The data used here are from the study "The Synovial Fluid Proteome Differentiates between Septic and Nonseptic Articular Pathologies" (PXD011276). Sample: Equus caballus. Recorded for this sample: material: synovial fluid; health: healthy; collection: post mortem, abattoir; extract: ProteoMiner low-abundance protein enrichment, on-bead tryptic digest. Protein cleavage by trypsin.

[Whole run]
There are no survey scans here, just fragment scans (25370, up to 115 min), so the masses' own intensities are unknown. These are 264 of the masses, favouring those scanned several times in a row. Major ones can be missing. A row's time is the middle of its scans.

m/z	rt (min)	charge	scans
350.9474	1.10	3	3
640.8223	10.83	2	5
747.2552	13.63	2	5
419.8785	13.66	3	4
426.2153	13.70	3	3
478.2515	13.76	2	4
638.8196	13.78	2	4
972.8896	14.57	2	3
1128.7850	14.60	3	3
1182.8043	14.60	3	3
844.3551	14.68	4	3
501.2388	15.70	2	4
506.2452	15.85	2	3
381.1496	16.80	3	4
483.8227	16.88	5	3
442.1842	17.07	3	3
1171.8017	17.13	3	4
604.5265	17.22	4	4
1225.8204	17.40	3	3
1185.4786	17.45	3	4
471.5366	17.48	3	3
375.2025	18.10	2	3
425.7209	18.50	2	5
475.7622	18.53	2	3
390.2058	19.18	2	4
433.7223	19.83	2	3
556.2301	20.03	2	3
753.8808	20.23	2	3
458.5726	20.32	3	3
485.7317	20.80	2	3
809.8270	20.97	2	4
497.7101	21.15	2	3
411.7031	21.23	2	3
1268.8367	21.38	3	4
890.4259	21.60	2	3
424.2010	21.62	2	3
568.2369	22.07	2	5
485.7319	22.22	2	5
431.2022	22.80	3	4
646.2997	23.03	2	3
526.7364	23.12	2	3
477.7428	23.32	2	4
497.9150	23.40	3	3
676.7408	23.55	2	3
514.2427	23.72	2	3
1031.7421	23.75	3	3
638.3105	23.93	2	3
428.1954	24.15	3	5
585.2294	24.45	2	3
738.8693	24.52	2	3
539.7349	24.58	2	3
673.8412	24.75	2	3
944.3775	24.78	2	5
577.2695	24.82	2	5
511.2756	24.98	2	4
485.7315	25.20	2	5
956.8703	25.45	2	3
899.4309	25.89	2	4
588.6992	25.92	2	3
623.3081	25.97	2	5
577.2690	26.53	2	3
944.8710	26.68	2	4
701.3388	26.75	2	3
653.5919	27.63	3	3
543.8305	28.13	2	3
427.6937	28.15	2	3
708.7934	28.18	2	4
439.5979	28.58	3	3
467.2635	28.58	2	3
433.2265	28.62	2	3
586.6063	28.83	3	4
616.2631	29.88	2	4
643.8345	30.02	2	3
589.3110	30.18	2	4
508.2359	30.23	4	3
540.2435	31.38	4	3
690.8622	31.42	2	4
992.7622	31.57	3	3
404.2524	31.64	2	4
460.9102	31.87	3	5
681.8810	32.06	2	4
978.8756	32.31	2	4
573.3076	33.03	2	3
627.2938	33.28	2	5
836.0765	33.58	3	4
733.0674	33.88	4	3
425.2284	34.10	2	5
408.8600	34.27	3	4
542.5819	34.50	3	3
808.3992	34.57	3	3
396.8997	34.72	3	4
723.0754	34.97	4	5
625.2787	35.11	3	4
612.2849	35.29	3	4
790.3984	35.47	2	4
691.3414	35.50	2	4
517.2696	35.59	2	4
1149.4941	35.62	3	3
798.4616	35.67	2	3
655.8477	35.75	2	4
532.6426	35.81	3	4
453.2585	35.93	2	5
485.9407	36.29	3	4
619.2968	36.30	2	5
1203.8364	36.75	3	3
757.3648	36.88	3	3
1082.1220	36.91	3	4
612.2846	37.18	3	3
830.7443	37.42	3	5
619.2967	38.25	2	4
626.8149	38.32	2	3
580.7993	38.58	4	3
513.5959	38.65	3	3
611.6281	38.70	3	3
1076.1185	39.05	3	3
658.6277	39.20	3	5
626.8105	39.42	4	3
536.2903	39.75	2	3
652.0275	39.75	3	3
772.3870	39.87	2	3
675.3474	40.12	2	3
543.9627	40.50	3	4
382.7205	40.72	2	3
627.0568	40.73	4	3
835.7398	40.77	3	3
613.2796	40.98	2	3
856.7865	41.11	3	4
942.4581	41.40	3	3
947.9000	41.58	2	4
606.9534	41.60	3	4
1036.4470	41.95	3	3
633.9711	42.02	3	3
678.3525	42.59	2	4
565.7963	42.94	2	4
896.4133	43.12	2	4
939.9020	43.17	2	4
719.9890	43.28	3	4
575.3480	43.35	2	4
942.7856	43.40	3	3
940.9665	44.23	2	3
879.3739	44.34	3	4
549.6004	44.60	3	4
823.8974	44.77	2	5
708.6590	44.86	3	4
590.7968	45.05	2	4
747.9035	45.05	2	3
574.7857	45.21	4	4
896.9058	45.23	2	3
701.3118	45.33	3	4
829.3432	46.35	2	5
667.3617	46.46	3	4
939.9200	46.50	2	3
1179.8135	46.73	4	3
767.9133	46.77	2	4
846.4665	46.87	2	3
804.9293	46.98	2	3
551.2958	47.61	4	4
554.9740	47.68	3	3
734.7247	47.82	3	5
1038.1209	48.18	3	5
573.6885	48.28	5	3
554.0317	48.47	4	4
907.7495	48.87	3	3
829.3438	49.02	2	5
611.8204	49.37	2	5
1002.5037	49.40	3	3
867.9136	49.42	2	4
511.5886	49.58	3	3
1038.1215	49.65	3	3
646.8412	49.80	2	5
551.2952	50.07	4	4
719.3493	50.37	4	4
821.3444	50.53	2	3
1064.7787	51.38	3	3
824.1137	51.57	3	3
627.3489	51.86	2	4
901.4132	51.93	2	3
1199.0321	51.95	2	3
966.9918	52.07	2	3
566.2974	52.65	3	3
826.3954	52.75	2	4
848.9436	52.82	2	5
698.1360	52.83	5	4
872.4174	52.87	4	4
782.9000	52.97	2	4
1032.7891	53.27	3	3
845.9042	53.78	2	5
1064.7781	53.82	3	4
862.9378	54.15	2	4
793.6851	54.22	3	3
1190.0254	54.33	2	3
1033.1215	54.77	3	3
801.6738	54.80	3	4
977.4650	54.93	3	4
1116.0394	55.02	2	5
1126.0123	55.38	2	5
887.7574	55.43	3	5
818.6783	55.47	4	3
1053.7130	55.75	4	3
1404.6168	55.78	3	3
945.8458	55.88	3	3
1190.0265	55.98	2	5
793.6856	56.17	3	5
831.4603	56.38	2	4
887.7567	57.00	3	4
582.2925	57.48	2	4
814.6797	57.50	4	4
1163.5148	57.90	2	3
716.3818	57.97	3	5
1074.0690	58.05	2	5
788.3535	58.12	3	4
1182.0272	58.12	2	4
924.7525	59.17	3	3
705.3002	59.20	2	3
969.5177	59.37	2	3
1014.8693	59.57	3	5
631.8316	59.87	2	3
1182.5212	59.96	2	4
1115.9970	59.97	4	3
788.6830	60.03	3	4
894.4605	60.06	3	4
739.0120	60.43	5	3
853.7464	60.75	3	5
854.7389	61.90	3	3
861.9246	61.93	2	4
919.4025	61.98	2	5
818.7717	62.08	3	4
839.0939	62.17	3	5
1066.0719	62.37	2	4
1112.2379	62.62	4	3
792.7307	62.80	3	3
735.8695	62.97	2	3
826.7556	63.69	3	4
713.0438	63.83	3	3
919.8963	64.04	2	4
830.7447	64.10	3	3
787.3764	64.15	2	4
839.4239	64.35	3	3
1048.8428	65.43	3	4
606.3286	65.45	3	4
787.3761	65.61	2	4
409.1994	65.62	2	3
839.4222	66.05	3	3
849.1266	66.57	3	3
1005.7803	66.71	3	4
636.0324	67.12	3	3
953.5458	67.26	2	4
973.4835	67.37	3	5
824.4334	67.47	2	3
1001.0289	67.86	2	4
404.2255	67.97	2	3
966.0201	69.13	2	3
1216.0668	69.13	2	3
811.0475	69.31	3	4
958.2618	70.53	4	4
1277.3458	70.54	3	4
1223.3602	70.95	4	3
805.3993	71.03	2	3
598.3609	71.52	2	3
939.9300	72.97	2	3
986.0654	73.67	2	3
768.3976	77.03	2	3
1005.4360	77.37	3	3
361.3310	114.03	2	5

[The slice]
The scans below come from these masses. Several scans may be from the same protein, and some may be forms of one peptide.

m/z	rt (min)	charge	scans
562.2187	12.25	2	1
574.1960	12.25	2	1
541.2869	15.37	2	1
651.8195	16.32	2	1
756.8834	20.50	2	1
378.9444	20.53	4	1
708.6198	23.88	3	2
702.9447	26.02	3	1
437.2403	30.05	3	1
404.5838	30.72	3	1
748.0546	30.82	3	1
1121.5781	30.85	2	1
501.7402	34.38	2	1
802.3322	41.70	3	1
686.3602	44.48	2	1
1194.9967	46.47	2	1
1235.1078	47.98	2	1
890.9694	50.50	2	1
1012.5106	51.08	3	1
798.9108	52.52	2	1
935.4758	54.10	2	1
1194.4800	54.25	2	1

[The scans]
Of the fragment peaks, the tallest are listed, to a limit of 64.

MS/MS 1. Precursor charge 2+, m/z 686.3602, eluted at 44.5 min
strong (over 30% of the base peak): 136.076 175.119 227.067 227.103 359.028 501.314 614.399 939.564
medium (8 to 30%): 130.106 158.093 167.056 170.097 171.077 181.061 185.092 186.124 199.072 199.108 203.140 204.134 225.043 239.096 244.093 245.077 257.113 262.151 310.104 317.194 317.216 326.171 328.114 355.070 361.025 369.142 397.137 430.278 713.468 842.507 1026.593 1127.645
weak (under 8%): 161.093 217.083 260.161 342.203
Identified fragments: 175.119 (y1 +R), 317.194 (y3 +AA), 430.278 (y4 +L), 501.314 (y5 +A), 614.399 (y6 +L), 713.468 (y7 +V), 842.507 (y8 +E), 939.564 (y9 +P), 1026.593 (y10 +S), 1127.645 (y11 +T), 245.077 (b2 +ED), 158.093 (y1-17), 227.067 (b2-18), 328.114 (b3-18), 217.083 (a2), 185.092 (int SP), 199.108 (int PE-28), 227.103 (int PE), 326.171 (int PEV), 342.203 (int EVL)
Suggested sequence: EDTSPEVLALAAR 99%
Protein: Nidogen 2 (NID2, F6VYL1)

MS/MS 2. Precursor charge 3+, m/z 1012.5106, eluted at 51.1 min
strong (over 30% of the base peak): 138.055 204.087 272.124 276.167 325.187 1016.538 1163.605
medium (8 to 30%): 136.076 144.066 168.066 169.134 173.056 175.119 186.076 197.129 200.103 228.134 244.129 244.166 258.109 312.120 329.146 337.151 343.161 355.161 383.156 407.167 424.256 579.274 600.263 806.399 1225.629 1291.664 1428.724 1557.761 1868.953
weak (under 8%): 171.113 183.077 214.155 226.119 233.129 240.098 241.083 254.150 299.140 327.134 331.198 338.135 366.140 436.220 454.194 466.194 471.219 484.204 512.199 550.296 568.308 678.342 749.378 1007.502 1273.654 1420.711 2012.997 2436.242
Identified fragments: 175.119 (y1 +R), 276.167 (y2 +T), 579.274 (y5 +TSD), 678.342 (y6 +V), 749.378 (y7 +A), 806.399 (y8 +G), 1016.538 (y10 +PL), 1163.605 (y11 +F), 1291.664 (y12 +Q), 1428.724 (y13 +H), 1557.761 (y14 +E), 1868.953 (y17 +PTI), 2012.997 (y19 +GS), 2436.242 (y23), 173.056 (b2 +DG), 272.124 (b3 +V), 343.161 (b4 +A), 471.219 (b5 +Q), 600.263 (b6 +E), 1273.654 (y12-18), 454.194 (b5-17), 244.129 (a3), 169.134 (int PV-28), 171.113 (int VA), 197.129 (int PV), 200.103 (int AQ), 228.134 (int VQ), 240.098 (int QE-18), 258.109 (int QE), 325.187 (int PVQ), 329.146 (int AQE), 337.151 (int QEP-18), 355.161 (int QEP), 424.256 (int PVQV), 568.308 (int PVQVGS)
Suggested sequence: DGVAQEPVQVGSPTIEHQFPLGAVTSDTR 99%
Protein: Alpha-1-B glycoprotein (A1BG, F6VJR6)

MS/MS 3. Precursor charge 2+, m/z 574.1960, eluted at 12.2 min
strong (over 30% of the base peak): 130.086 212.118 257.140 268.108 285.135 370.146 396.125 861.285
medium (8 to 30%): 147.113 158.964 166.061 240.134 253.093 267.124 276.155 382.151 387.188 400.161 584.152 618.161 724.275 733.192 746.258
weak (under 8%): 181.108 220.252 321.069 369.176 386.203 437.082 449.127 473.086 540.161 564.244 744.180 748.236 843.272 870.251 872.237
Identified fragments: 147.113 (y1 +K), 276.155 (y2 +E), 564.244 (y4 +C[+57.0215]Q), 724.275 (y5 +C[+57.0215]), 285.135 (b2 +FH), 584.152 (b4 +D[+23.9581]C[+57.0215]), 744.180 (b5 +C[+57.0215]), 872.237 (b6 +Q), 130.086 (y1-17), 386.203 (y3-18), 387.188 (y3-17), 267.124 (b2-18), 257.140 (a2), 396.125 (a3), 321.069 (int C[+57.0215]C[+57.0215]), 437.082 (int HD[+23.9581]C[+57.0215]), 449.127 (int C[+57.0215]C[+57.0215]Q)
Suggested sequence: FHDC[+57.0215]C[+57.0215]QEK with an aluminium ion in place of three protons (+23.958 Da) (unlocalised) 90%
Protein: Vitamin D-binding protein (GC, F6T0P6)

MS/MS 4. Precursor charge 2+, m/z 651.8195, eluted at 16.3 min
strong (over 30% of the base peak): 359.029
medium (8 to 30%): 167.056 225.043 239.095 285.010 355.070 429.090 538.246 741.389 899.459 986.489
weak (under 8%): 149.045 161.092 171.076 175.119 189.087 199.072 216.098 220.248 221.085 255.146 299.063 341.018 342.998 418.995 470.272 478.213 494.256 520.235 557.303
Identified fragments: 175.119 (y1 +R), 470.272 (y4 +PTP), 557.303 (y5 +S), 741.389 (y7 +PS), 899.459 (y9 +GT), 986.489 (y10 +S), 189.087 (b2 +TS), 255.146 (y2-17), 171.076 (b2-18), 161.092 (a2)
Suggested sequence: TSQSGTPSSPTPR 99%
Protein: Kallikrein B1 (KLKB1, A0A9L0S4R5)

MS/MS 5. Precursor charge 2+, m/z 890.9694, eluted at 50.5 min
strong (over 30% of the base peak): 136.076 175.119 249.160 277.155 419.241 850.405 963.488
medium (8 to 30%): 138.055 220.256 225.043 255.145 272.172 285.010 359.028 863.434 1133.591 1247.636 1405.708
Identified fragments: 175.119 (y1 +R), 272.172 (y2 +P), 419.241 (y3 +F), 850.405 (y7), 963.488 (y8 +I), 1133.591 (y10 +GI), 1247.636 (y11 +N), 1405.708 (y13 +GT), 277.155 (b2 +LY), 255.145 (y2-17), 249.160 (a2), 136.076 (Imm-Y)
Suggested sequence: LYVGTNGIISTQDFPR 99%
Protein: Nidogen 2 (NID2, F6VYL1)

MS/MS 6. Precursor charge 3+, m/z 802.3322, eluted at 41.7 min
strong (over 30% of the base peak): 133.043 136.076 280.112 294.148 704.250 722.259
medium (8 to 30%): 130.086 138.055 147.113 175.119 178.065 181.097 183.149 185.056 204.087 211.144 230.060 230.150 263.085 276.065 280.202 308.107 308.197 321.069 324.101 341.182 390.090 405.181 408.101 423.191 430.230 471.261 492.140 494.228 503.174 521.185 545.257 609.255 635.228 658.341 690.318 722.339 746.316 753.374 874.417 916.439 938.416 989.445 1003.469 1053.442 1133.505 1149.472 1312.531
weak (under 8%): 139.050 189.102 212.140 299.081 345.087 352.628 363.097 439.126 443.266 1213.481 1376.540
Identified fragments: 147.113 (y1 +K), 294.148 (y2 +M[+15.9949]), 423.191 (y3 +E), 494.228 (y4 +A), 609.255 (y5 +D), 722.339 (y6 +I), 938.416 (y8 +SE), 1053.442 (y9 +D), 1213.481 (y10 +C[+57.0215]), 1376.540 (y11 +Y), 321.069 (b2 +C[+57.0215]C[+57.0215]), 408.101 (b3 +S), 521.185 (b4 +I), 635.228 (b5 +N), 722.259 (b6 +S), 130.086 (y1-17), 230.150 (y2-64), 405.181 (y3-18), 430.230 (y4-64), 545.257 (y5-64), 658.341 (y6-64), 874.417 (y8-64), 989.445 (y9-64), 1149.472 (y10-64), 1312.531 (y11-64), 390.090 (b3-18), 503.174 (b4-18), 704.250 (b6-18), 133.043 (a1), 183.149 (int PL-28), 211.144 (int PL), 276.065 (int C[+57.0215]D), 308.197 (int PPL), 324.101 (int YC[+57.0215]), 345.087 (int C[+57.0215]DS-18), 363.097 (int C[+57.0215]DS), 439.126 (int YC[+57.0215]D), 471.261 (int PPLY), 492.140 (int C[+57.0215]DSE), 746.316 (int PPLYC[+57.0215]D), 136.076 (Imm-Y)
Suggested sequence: C[+57.0215]C[+57.0215]SINSPPLYC[+57.0215]DSEIDAEM[+15.9949]K 99%
Protein: Vitamin D-binding protein (GC, F6T0P6)

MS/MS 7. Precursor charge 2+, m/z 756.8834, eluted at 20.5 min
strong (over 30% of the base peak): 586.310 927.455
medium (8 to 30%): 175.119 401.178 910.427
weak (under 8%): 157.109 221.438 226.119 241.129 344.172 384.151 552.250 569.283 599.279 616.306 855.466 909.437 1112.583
Identified fragments: 175.119 (y1 +R), 586.310 (y4 +PQW), 1112.583 (y9), 401.178 (b3 +RED), 616.306 (b5 +SK), 927.455 (b8 +PVD), 157.109 (y1-18), 344.172 (y2-17), 569.283 (y4-17), 384.151 (b3-17), 599.279 (b5-17), 909.437 (b8-18), 910.427 (b8-17), 226.119 (int PQ)
Suggested sequence: REDSKPVDPQWR 90%
Protein: Serpin family D member 1 (SERPIND1, F7BM31)

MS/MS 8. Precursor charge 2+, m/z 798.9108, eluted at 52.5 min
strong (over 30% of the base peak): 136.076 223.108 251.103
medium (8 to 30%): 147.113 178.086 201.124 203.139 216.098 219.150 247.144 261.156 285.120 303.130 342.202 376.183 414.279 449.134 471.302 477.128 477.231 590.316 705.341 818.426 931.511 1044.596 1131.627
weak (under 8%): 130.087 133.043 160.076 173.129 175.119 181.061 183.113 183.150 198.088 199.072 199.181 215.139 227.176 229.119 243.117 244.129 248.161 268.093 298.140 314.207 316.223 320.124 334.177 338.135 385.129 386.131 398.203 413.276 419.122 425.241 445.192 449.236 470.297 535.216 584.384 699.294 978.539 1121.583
Identified fragments: 147.113 (y1 +K), 261.156 (y2 +N), 376.183 (y3 +D), 477.231 (y4 +T), 590.316 (y5 +L), 705.341 (y6 +D), 818.426 (y7 +L), 931.511 (y8 +L), 1044.596 (y9 +I), 1131.627 (y10 +S), 251.103 (b2 +SY), 338.135 (b3 +S), 130.087 (y1-17), 244.129 (y2-17), 320.124 (b3-18), 535.216 (b5-18), 223.108 (a2), 173.129 (int SI-28), 183.113 (int SI-18), 198.088 (int SQ-18), 199.181 (int IL-28), 201.124 (int SI), 215.139 (int LT), 216.098 (int SQ), 227.176 (int IL), 229.119 (int LD), 285.120 (int SQS-18), 303.130 (int SQS), 314.207 (int SIL), 342.202 (int LLD), 445.192 (int DLTD), 136.076 (Imm-Y)
Suggested sequence: SYSQSILLDLTDNK 99%
Protein: CD109 antigen (CD109, A0A3Q2H3X2)

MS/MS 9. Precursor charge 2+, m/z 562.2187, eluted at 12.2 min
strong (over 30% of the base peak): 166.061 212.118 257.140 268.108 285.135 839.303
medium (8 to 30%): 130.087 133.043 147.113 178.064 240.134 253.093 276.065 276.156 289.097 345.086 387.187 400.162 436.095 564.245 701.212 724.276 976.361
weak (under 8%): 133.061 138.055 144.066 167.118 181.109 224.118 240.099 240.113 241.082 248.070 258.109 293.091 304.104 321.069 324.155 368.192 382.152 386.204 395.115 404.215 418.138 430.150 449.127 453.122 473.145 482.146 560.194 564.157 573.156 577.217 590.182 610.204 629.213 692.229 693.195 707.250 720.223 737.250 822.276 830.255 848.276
Compared with scan 3, this peptide measures about 23.95 Da lighter. Recurring here: that scan's b2, y1, y2, y4 and y5. Moved by the same mass: that scan's b4 to 560.194, b5 to 720.223, b6 to 848.276.
Identified fragments: 147.113 (y1 +K), 276.156 (y2 +E), 404.215 (y3 +Q), 564.245 (y4 +C[+57.0215]), 724.276 (y5 +C[+57.0215]), 839.303 (y6 +D), 976.361 (y7 +H), 285.135 (b2 +FH), 400.162 (b3 +D), 560.194 (b4 +C[+57.0215]), 720.223 (b5 +C[+57.0215]), 848.276 (b6 +Q), 130.087 (y1-17), 386.204 (y3-18), 387.187 (y3-17), 707.250 (y5-17), 822.276 (y6-17), 382.152 (b3-18), 257.140 (a2), 692.229 (a5), 240.099 (int QE-18), 248.070 (int DC[+57.0215]-28), 253.093 (int HD), 258.109 (int QE), 276.065 (int DC[+57.0215]), 289.097 (int C[+57.0215]Q), 321.069 (int C[+57.0215]C[+57.0215]), 418.138 (int C[+57.0215]QE), 436.095 (int DC[+57.0215]C[+57.0215]), 449.127 (int C[+57.0215]C[+57.0215]Q), 564.157 (int DC[+57.0215]C[+57.0215]Q), 573.156 (int HDC[+57.0215]C[+57.0215]), 133.043 (Imm-C(cam))
Suggested sequence: FHDC[+57.0215]C[+57.0215]QEK 99%
Protein: Vitamin D-binding protein (GC, F6T0P6)

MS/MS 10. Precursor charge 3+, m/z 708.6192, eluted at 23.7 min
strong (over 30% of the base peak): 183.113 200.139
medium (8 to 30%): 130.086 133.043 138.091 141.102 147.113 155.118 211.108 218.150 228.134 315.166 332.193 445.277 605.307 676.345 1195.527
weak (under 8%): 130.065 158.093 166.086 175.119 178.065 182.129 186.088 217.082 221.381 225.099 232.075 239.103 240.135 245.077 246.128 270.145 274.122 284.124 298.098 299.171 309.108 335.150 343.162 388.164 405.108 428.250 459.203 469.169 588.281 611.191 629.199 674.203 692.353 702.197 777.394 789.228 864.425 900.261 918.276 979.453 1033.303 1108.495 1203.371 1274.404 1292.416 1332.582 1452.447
Identified fragments: 147.113 (y1 +K), 218.150 (y2 +A), 332.193 (y3 +N), 445.277 (y4 +L), 605.307 (y5 +C[+57.0215]), 676.345 (y6 +A), 777.394 (y7 +T), 864.425 (y8 +S), 979.453 (y9 +D), 1108.495 (y10 +E), 1195.527 (y11 +S), 1332.582 (y12 +H), 228.134 (b2 +NL), 343.162 (b3 +D), 130.086 (y1-17), 428.250 (y4-17), 588.281 (y5-17), 211.108 (b2-17), 200.139 (a2), 315.166 (a3), 158.093 (int NA-28), 186.088 (int NA), 217.082 (int SE), 225.099 (int HS), 232.075 (int AC[+57.0215]), 245.077 (int DE), 246.128 (int C[+57.0215]L-28), 274.122 (int C[+57.0215]L), 298.098 (int C[+57.0215]H), 299.171 (int LNA), 388.164 (int C[+57.0215]LN), 405.108 (int DEC[+57.0215]), 459.203 (int AC[+57.0215]LN), 469.169 (int HSED), 133.043 (Imm-C(cam))
Suggested sequence: NLDEC[+57.0215]C[+57.0215]HSEDSTAC[+57.0215]LNAK 99%
Protein: Vitamin D-binding protein (GC, F6T0P6)

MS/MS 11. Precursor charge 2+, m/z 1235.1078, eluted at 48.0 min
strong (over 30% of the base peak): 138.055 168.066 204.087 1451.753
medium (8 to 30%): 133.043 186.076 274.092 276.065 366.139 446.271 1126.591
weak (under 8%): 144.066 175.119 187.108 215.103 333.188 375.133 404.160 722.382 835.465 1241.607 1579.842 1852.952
Identified fragments: 175.119 (y1 +R), 333.188 (y3 +SA), 446.271 (y4 +L), 722.382 (y6 +FE), 835.465 (y7 +I), 1126.591 (y9 +QY), 1241.607 (y10 +D), 1451.753 (y12 +PI), 1579.842 (y13 +K), 215.103 (b2 +DV), 375.133 (b3 +C[+57.0215]), 187.108 (a2), 404.160 (int C[+57.0215]DK), 133.043 (Imm-C(cam))
Suggested sequence: DVC[+57.0215]DKGNTKPIDQYIFELSAR 99%
Protein: Vitamin D-binding protein (GC, F6T0P6)

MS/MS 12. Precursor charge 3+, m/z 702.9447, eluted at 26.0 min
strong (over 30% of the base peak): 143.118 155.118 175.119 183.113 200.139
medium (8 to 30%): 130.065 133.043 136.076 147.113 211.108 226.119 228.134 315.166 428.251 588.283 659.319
Identified fragments: 147.113 (y1 +K), 315.166 (y3 +N[-17.0265]A), 428.251 (y4 +L), 588.283 (y5 +C[+57.0215]), 659.319 (y6 +A), 228.134 (b2 +NL), 211.108 (b2-17), 200.139 (a2), 133.043 (Imm-C(cam))
Suggested sequence: NLDEC[+57.0215]C[+57.0215]HSEDSTAC[+57.0215]LN[-17.0265]AK 40%
Protein: Vitamin D-binding protein (GC, F6T0P6), if the peptide is right

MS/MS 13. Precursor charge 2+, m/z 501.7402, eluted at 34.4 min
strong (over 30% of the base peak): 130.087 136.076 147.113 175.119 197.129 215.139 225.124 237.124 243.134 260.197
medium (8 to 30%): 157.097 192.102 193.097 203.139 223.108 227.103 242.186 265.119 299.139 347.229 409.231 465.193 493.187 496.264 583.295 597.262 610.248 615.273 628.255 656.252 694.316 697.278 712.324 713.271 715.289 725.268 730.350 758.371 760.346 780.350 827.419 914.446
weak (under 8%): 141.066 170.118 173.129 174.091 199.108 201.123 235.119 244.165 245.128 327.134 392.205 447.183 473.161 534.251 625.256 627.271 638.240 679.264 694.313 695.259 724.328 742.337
Identified fragments: 147.113 (y1 +K), 260.197 (y2 +L), 347.229 (y3 +S), 760.346 (y6 +PE[+23.9581]Y), 243.134 (b2 +EL), 493.187 (b4 +PE[+23.9581]), 656.252 (b5 +Y), 130.087 (y1-17), 242.186 (y2-18), 742.337 (y6-18), 225.124 (b2-18), 638.240 (b5-18), 725.268 (b6-18), 215.139 (a2), 465.193 (a4), 628.255 (a5), 173.129 (int SL-28), 201.123 (int SL), 136.076 (Imm-Y)
Suggested sequence: ELPEYSLK + an aluminium ion in place of three protons (+23.958 Da) (site open) 90%
Protein: Vitamin D-binding protein (GC, F6T0P6)

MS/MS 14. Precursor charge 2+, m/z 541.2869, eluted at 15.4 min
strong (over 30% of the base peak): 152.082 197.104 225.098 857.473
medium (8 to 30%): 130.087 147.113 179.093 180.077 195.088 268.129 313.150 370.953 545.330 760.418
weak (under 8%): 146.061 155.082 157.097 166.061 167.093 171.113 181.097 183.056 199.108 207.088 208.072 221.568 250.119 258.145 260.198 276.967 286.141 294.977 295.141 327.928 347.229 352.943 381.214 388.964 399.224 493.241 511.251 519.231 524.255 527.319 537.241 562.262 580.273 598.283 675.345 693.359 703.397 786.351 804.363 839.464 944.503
Identified fragments: 147.113 (y1 +K), 260.198 (y2 +I), 347.229 (y3 +S), 545.330 (y5 +PT), 703.397 (y7 +GT), 760.418 (y8 +G), 857.473 (y9 +P), 944.503 (y10 +S), 225.098 (b2 +HS), 537.241 (b6), 130.087 (y1-17), 527.319 (y5-18), 839.464 (y9-18), 207.088 (b2-18), 519.231 (b6-18), 804.363 (b9-18), 197.104 (a2), 155.082 (int PG), 171.113 (int TP-28), 181.097 (int TP-18), 199.108 (int TP), 268.129 (int PTS-18), 286.141 (int PTS), 313.150 (int PGGT), 399.224 (int PTSI), 511.251 (int PGGTPT)
Suggested sequence: HSPGGTPTSIK 99%
Protein: Kallikrein B1 (KLKB1, A0A9L0S4R5)

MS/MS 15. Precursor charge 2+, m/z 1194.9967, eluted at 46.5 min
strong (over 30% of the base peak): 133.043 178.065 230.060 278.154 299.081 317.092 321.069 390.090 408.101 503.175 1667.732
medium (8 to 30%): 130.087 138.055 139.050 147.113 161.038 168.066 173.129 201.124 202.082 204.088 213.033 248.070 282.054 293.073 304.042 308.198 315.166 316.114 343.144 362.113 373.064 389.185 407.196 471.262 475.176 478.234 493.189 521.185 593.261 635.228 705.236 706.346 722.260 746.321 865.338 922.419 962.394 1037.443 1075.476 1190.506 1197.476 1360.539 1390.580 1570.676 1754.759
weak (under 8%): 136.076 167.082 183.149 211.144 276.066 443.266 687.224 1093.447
Against scan 6, this peptide measures about 16.00 Da lighter. Shared peaks include that scan's b2, b3, b4, b5, b6 and y1. Moved by the same mass: that scan's y2 to 278.154, y3 to 407.196, y4 to 478.234, y5 to 593.261, y6 to 706.346.
Identified fragments: 147.113 (y1 +K), 278.154 (y2 +M), 407.196 (y3 +E), 478.234 (y4 +A), 593.261 (y5 +D), 706.346 (y6 +I), 922.419 (y8 +SE), 1037.443 (y9 +D), 1197.476 (y10 +C[+57.0215]), 1360.539 (y11 +Y), 1570.676 (y13 +PL), 1667.732 (y14 +P), 1754.759 (y15 +S), 321.069 (b2 +C[+57.0215]C[+57.0215]), 408.101 (b3 +S), 521.185 (b4 +I), 635.228 (b5 +N), 722.260 (b6 +S), 130.087 (y1-17), 389.185 (y3-18), 390.090 (b3-18), 503.175 (b4-18), 705.236 (b6-17), 133.043 (a1), 293.073 (a2), 493.189 (a4), 173.129 (int SI-28), 183.149 (int PL-28), 201.124 (int SI), 202.082 (int NS), 211.144 (int PL), 230.060 (int C[+57.0215]S-18), 248.070 (int C[+57.0215]S), 276.066 (int C[+57.0215]D), 308.198 (int PPL), 315.166 (int SIN), 316.114 (int DAE), 471.262 (int PPLY), 746.321 (int PPLYC[+57.0215]D), 136.076 (Imm-Y)
Suggested sequence: C[+57.0215]C[+57.0215]SINSPPLYC[+57.0215]DSEIDAEMK 99%
Protein: Vitamin D-binding protein (GC, F6T0P6)

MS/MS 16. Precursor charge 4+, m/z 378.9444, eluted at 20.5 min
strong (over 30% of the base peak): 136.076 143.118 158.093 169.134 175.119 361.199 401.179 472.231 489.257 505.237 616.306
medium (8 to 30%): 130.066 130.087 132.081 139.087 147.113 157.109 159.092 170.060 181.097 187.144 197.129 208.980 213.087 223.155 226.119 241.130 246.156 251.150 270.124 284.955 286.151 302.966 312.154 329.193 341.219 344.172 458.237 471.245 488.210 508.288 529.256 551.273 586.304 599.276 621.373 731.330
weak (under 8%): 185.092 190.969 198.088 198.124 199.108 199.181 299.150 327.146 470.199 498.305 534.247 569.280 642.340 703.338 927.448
Same neutral mass as scan 7, at another charge and at about the same time. Recurring here: that scan's b3, b5, b8, y1 and y4.
Identified fragments: 175.119 (y1 +R), 361.199 (y2 +W), 489.257 (y3 +Q), 586.304 (y4 +P), 286.151 (b2 +RE), 401.179 (b3 +D), 488.210 (b4 +S), 616.306 (b5 +K), 927.448 (b8 +PVD), 157.109 (y1-18), 158.093 (y1-17), 344.172 (y2-17), 471.245 (y3-18), 472.231 (y3-17), 569.280 (y4-17), 470.199 (b4-18), 599.276 (b5-17), 169.134 (int PV-28), 185.092 (int DP-28), 197.129 (int PV), 198.124 (int PQ-28), 213.087 (int DP), 226.119 (int PQ), 312.154 (int PVD), 159.092 (Imm-W)
Suggested sequence: REDSKPVDPQWR 99%
Protein: Serpin family D member 1 (SERPIND1, F7BM31)

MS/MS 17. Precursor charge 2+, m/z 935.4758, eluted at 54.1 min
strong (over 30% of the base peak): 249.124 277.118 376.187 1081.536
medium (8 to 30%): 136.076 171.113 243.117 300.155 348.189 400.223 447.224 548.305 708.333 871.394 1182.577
Identified fragments: 348.189 (y3 +NSK), 548.305 (y5 +SL), 708.333 (y6 +C[+57.0215]), 871.394 (y7 +Y), 1081.536 (y9 +PL), 1182.577 (y10 +T), 277.118 (b2 +FE), 376.187 (b3 +V), 447.224 (b4 +A), 249.124 (a2), 171.113 (int VA), 300.155 (int EVA), 136.076 (Imm-Y)
Suggested sequence: FEVALQTPLYC[+57.0215]SLNSK 99%
Protein: CD109 antigen (CD109, A0A3Q2H3X2)

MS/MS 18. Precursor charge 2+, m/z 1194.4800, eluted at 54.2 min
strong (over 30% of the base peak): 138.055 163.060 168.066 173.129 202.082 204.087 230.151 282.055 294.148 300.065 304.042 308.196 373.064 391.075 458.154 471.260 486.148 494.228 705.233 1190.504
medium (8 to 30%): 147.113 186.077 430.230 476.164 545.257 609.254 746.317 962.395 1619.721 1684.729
Identified fragments: 147.113 (y1 +K), 294.148 (y2 +M[+15.9949]), 494.228 (y4 +AE), 609.254 (y5 +D), 304.042 (b2 +C[+39.9949]C[+57.0215]), 391.075 (b3 +S), 705.233 (b6 +INS), 230.151 (y2-64), 430.230 (y4-64), 545.257 (y5-64), 1619.721 (y14-64), 373.064 (b3-18), 486.148 (b4-18), 308.196 (int PPL), 471.260 (int PPLY), 746.317 (int PPLYC[+57.0215]D)
Suggested sequence: C[+39.9949]C[+57.0215]SINSPPLYC[+57.0215]DSEIDAEM[+15.9949]K 40%
Protein: Vitamin D-binding protein (GC, F6T0P6), if the peptide is right

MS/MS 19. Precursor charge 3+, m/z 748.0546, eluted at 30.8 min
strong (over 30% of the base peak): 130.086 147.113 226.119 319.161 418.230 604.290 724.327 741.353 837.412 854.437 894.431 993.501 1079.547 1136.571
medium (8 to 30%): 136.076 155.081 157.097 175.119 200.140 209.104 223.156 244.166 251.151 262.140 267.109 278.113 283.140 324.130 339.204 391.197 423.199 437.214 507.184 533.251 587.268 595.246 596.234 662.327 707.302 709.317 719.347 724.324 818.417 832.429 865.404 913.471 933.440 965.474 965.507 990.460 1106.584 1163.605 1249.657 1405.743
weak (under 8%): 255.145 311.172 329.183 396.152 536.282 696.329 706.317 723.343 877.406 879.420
Identified fragments: 147.113 (y1 +K), 262.140 (y2 +D), 319.161 (y3 +G), 418.230 (y4 +V), 533.251 (y5 +D), 604.290 (y6 +A), 741.353 (y7 +H), 854.437 (y8 +L), 1079.547 (y10 +PQ), 1136.571 (y11 +G), 1249.657 (y12 +L), 1405.743 (y14 +GV), 200.140 (b2 +KA), 329.183 (b3 +E), 587.268 (b5 +EE), 724.327 (b6 +H), 837.412 (b7 +L), 894.431 (b8 +G), 993.501 (b9 +V), 1106.584 (b10 +L), 1163.605 (b11 +G), 130.086 (y1-17), 723.343 (y7-18), 965.474 (y9-17), 311.172 (b3-18), 706.317 (b6-18), 707.302 (b6-17), 877.406 (b8-17), 696.329 (a6), 965.507 (a9), 155.081 (int GP), 157.097 (int GV), 209.104 (int HA), 223.156 (int HL-28), 226.119 (int PQ), 251.151 (int HL), 267.109 (int EH), 283.140 (int GPQ), 324.130 (int HAD), 339.204 (int PQL), 396.152 (int EEH), 423.199 (int HADV), 437.214 (int EHLG), 662.327 (int PQLHAD)
Suggested sequence: KAEEEHLGVLGPQLHADVGDK 99%
Protein: Ceruloplasmin (CP, F6PQ46)

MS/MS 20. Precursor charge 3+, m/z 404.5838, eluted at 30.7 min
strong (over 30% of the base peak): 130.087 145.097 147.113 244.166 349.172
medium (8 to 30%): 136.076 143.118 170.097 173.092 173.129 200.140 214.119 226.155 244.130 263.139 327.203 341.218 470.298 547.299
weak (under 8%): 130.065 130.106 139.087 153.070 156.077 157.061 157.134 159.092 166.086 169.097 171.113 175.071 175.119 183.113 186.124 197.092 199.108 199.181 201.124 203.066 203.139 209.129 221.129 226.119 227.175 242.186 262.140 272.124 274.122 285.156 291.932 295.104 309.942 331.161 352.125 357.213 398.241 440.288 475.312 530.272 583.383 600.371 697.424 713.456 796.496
Identified fragments: 147.113 (y1 +K), 244.166 (y2 +P), 600.371 (y5 +IKD), 713.456 (y6 +L), 173.092 (b2 +TA), 130.087 (y1-17), 226.155 (y2-18), 145.097 (a2), 285.156 (int AVN), 327.203 (int VNI), 341.218 (int NIL), 357.213 (int IKD), 398.241 (int AVNI), 440.288 (int VNIL), 470.298 (int LIKD)
Suggested sequence: TAVNILIKDPK 95%
Protein: CD109 antigen (CD109, A0A3Q2H3X2)

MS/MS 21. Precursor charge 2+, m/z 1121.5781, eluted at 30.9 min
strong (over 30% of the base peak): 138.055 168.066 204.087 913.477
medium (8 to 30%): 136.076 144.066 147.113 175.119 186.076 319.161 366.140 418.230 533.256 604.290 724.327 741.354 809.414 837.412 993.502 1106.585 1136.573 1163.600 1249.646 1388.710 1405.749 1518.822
Same neutral mass as scan 19, at another charge and at about the same time. Shared peaks include that scan's y3, y4, y5, y6, y7, y11, y12 and y14.
Identified fragments: 147.113 (y1 +K), 319.161 (y3 +GD), 418.230 (y4 +V), 533.256 (y5 +D), 604.290 (y6 +A), 741.354 (y7 +H), 1136.573 (y11), 1249.646 (y12 +L), 1405.749 (y14 +GV), 1518.822 (y15 +L), 724.327 (b6), 837.412 (b7 +L), 993.502 (b9 +GV), 1106.585 (b10 +L), 1163.600 (b11 +G), 1388.710 (b13 +PQ), 809.414 (a7)
Suggested sequence: KAEEEHLGVLGPQLHADVGDK 99%
Protein: Ceruloplasmin (CP, F6PQ46)

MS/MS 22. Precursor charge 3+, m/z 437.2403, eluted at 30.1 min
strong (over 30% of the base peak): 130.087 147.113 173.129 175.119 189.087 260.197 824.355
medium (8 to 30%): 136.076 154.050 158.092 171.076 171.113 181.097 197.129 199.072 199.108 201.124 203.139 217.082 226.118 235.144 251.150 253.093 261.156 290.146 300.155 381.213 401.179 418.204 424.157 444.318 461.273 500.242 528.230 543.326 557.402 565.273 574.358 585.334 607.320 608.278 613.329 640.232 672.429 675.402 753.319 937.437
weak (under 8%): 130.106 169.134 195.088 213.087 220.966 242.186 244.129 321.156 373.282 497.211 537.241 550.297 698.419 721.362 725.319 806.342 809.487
Identified fragments: 147.113 (y1 +K), 260.197 (y2 +I), 373.282 (y3 +L), 444.318 (y4 +A), 557.402 (y5 +I), 672.429 (y6 +D), 809.487 (y7 +H), 201.124 (b2 +IS), 753.319 (b7), 937.437 (b9 +IA), 130.087 (y1-17), 242.186 (y2-18), 173.129 (a2), 725.319 (a7), 300.155 (int DIA), 424.157 (int NGHD)
Suggested sequence: ISENGHDIALIK 90%
Protein: Kallikrein B1 (KLKB1, A0A9L0S4R5)

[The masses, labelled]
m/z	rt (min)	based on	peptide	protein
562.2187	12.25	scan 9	FHDC[+57.0215]C[+57.0215]QEK	Vitamin D-binding protein (F6T0P6)
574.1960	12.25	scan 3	FHDC[+57.0215]C[+57.0215]QEK + an aluminium ion in place of three protons (+23.958 Da) (site open)	Vitamin D-binding protein (F6T0P6)
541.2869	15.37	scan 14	HSPGGTPTSIK	KLKB1
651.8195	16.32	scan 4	TSQSGTPSSPTPR	KLKB1
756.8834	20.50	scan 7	REDSKPVDPQWR	SERPIND1
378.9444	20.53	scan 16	REDSKPVDPQWR	SERPIND1
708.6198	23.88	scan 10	NLDEC[+57.0215]C[+57.0215]HSEDSTAC[+57.0215]LNAK	Vitamin D-binding protein (F6T0P6)
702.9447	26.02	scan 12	NLDEC[+57.0215]C[+57.0215]HSEDSTAC[+57.0215]LN[-17.0265]AK (only a guess)	Vitamin D-binding protein (F6T0P6), if the peptide is right
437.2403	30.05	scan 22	ISENGHDIALIK	KLKB1
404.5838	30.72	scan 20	TAVNILIKDPK	CD109
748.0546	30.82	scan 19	KAEEEHLGVLGPQLHADVGDK	Ceruloplasmin (F6PQ46)
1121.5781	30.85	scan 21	KAEEEHLGVLGPQLHADVGDK	Ceruloplasmin (F6PQ46)
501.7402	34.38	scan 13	ELPEYSLK + an aluminium ion in place of three protons (+23.958 Da) (site open)	Vitamin D-binding protein (F6T0P6)
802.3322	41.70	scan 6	C[+57.0215]C[+57.0215]SINSPPLYC[+57.0215]DSEIDAEM[+15.9949]K	Vitamin D-binding protein (F6T0P6)
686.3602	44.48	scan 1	EDTSPEVLALAAR	NID2
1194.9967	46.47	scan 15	C[+57.0215]C[+57.0215]SINSPPLYC[+57.0215]DSEIDAEMK	Vitamin D-binding protein (F6T0P6)
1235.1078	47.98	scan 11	DVC[+57.0215]DKGNTKPIDQYIFELSAR	Vitamin D-binding protein (F6T0P6)
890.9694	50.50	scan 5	LYVGTNGIISTQDFPR	NID2
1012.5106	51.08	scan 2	DGVAQEPVQVGSPTIEHQFPLGAVTSDTR	A1BG
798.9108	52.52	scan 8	SYSQSILLDLTDNK	CD109
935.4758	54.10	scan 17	FEVALQTPLYC[+57.0215]SLNSK	CD109
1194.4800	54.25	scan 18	C[+39.9949]C[+57.0215]SINSPPLYC[+57.0215]DSEIDAEM[+15.9949]K (only a guess)	Vitamin D-binding protein (F6T0P6), if the peptide is right

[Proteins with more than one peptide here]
- Scans 1 and 5: 2 peptides of Nidogen 2 (NID2, F6VYL1). These scans cover residues 72-87 and 123-135 of its 1388 residues.
- Scans 3, 6, 9, 10, 11, 13 and 15: 5 peptides of Vitamin D-binding protein (GC, F6T0P6). These scans cover residues 291-298, 310-317, 347-367, 385-402 and 466-485 of its 488 residues. Scans 12 and 18 may belong here too.
- Scans 4, 14 and 22: 3 peptides of Kallikrein B1 (KLKB1, A0A9L0S4R5). These scans cover residues 170-180, 260-272 and 477-488 of its 637 residues.
- Scans 8, 17 and 20: 3 peptides of CD109 antigen (CD109, A0A3Q2H3X2). These scans cover residues 237-247, 304-319 and 934-947 of its 1520 residues.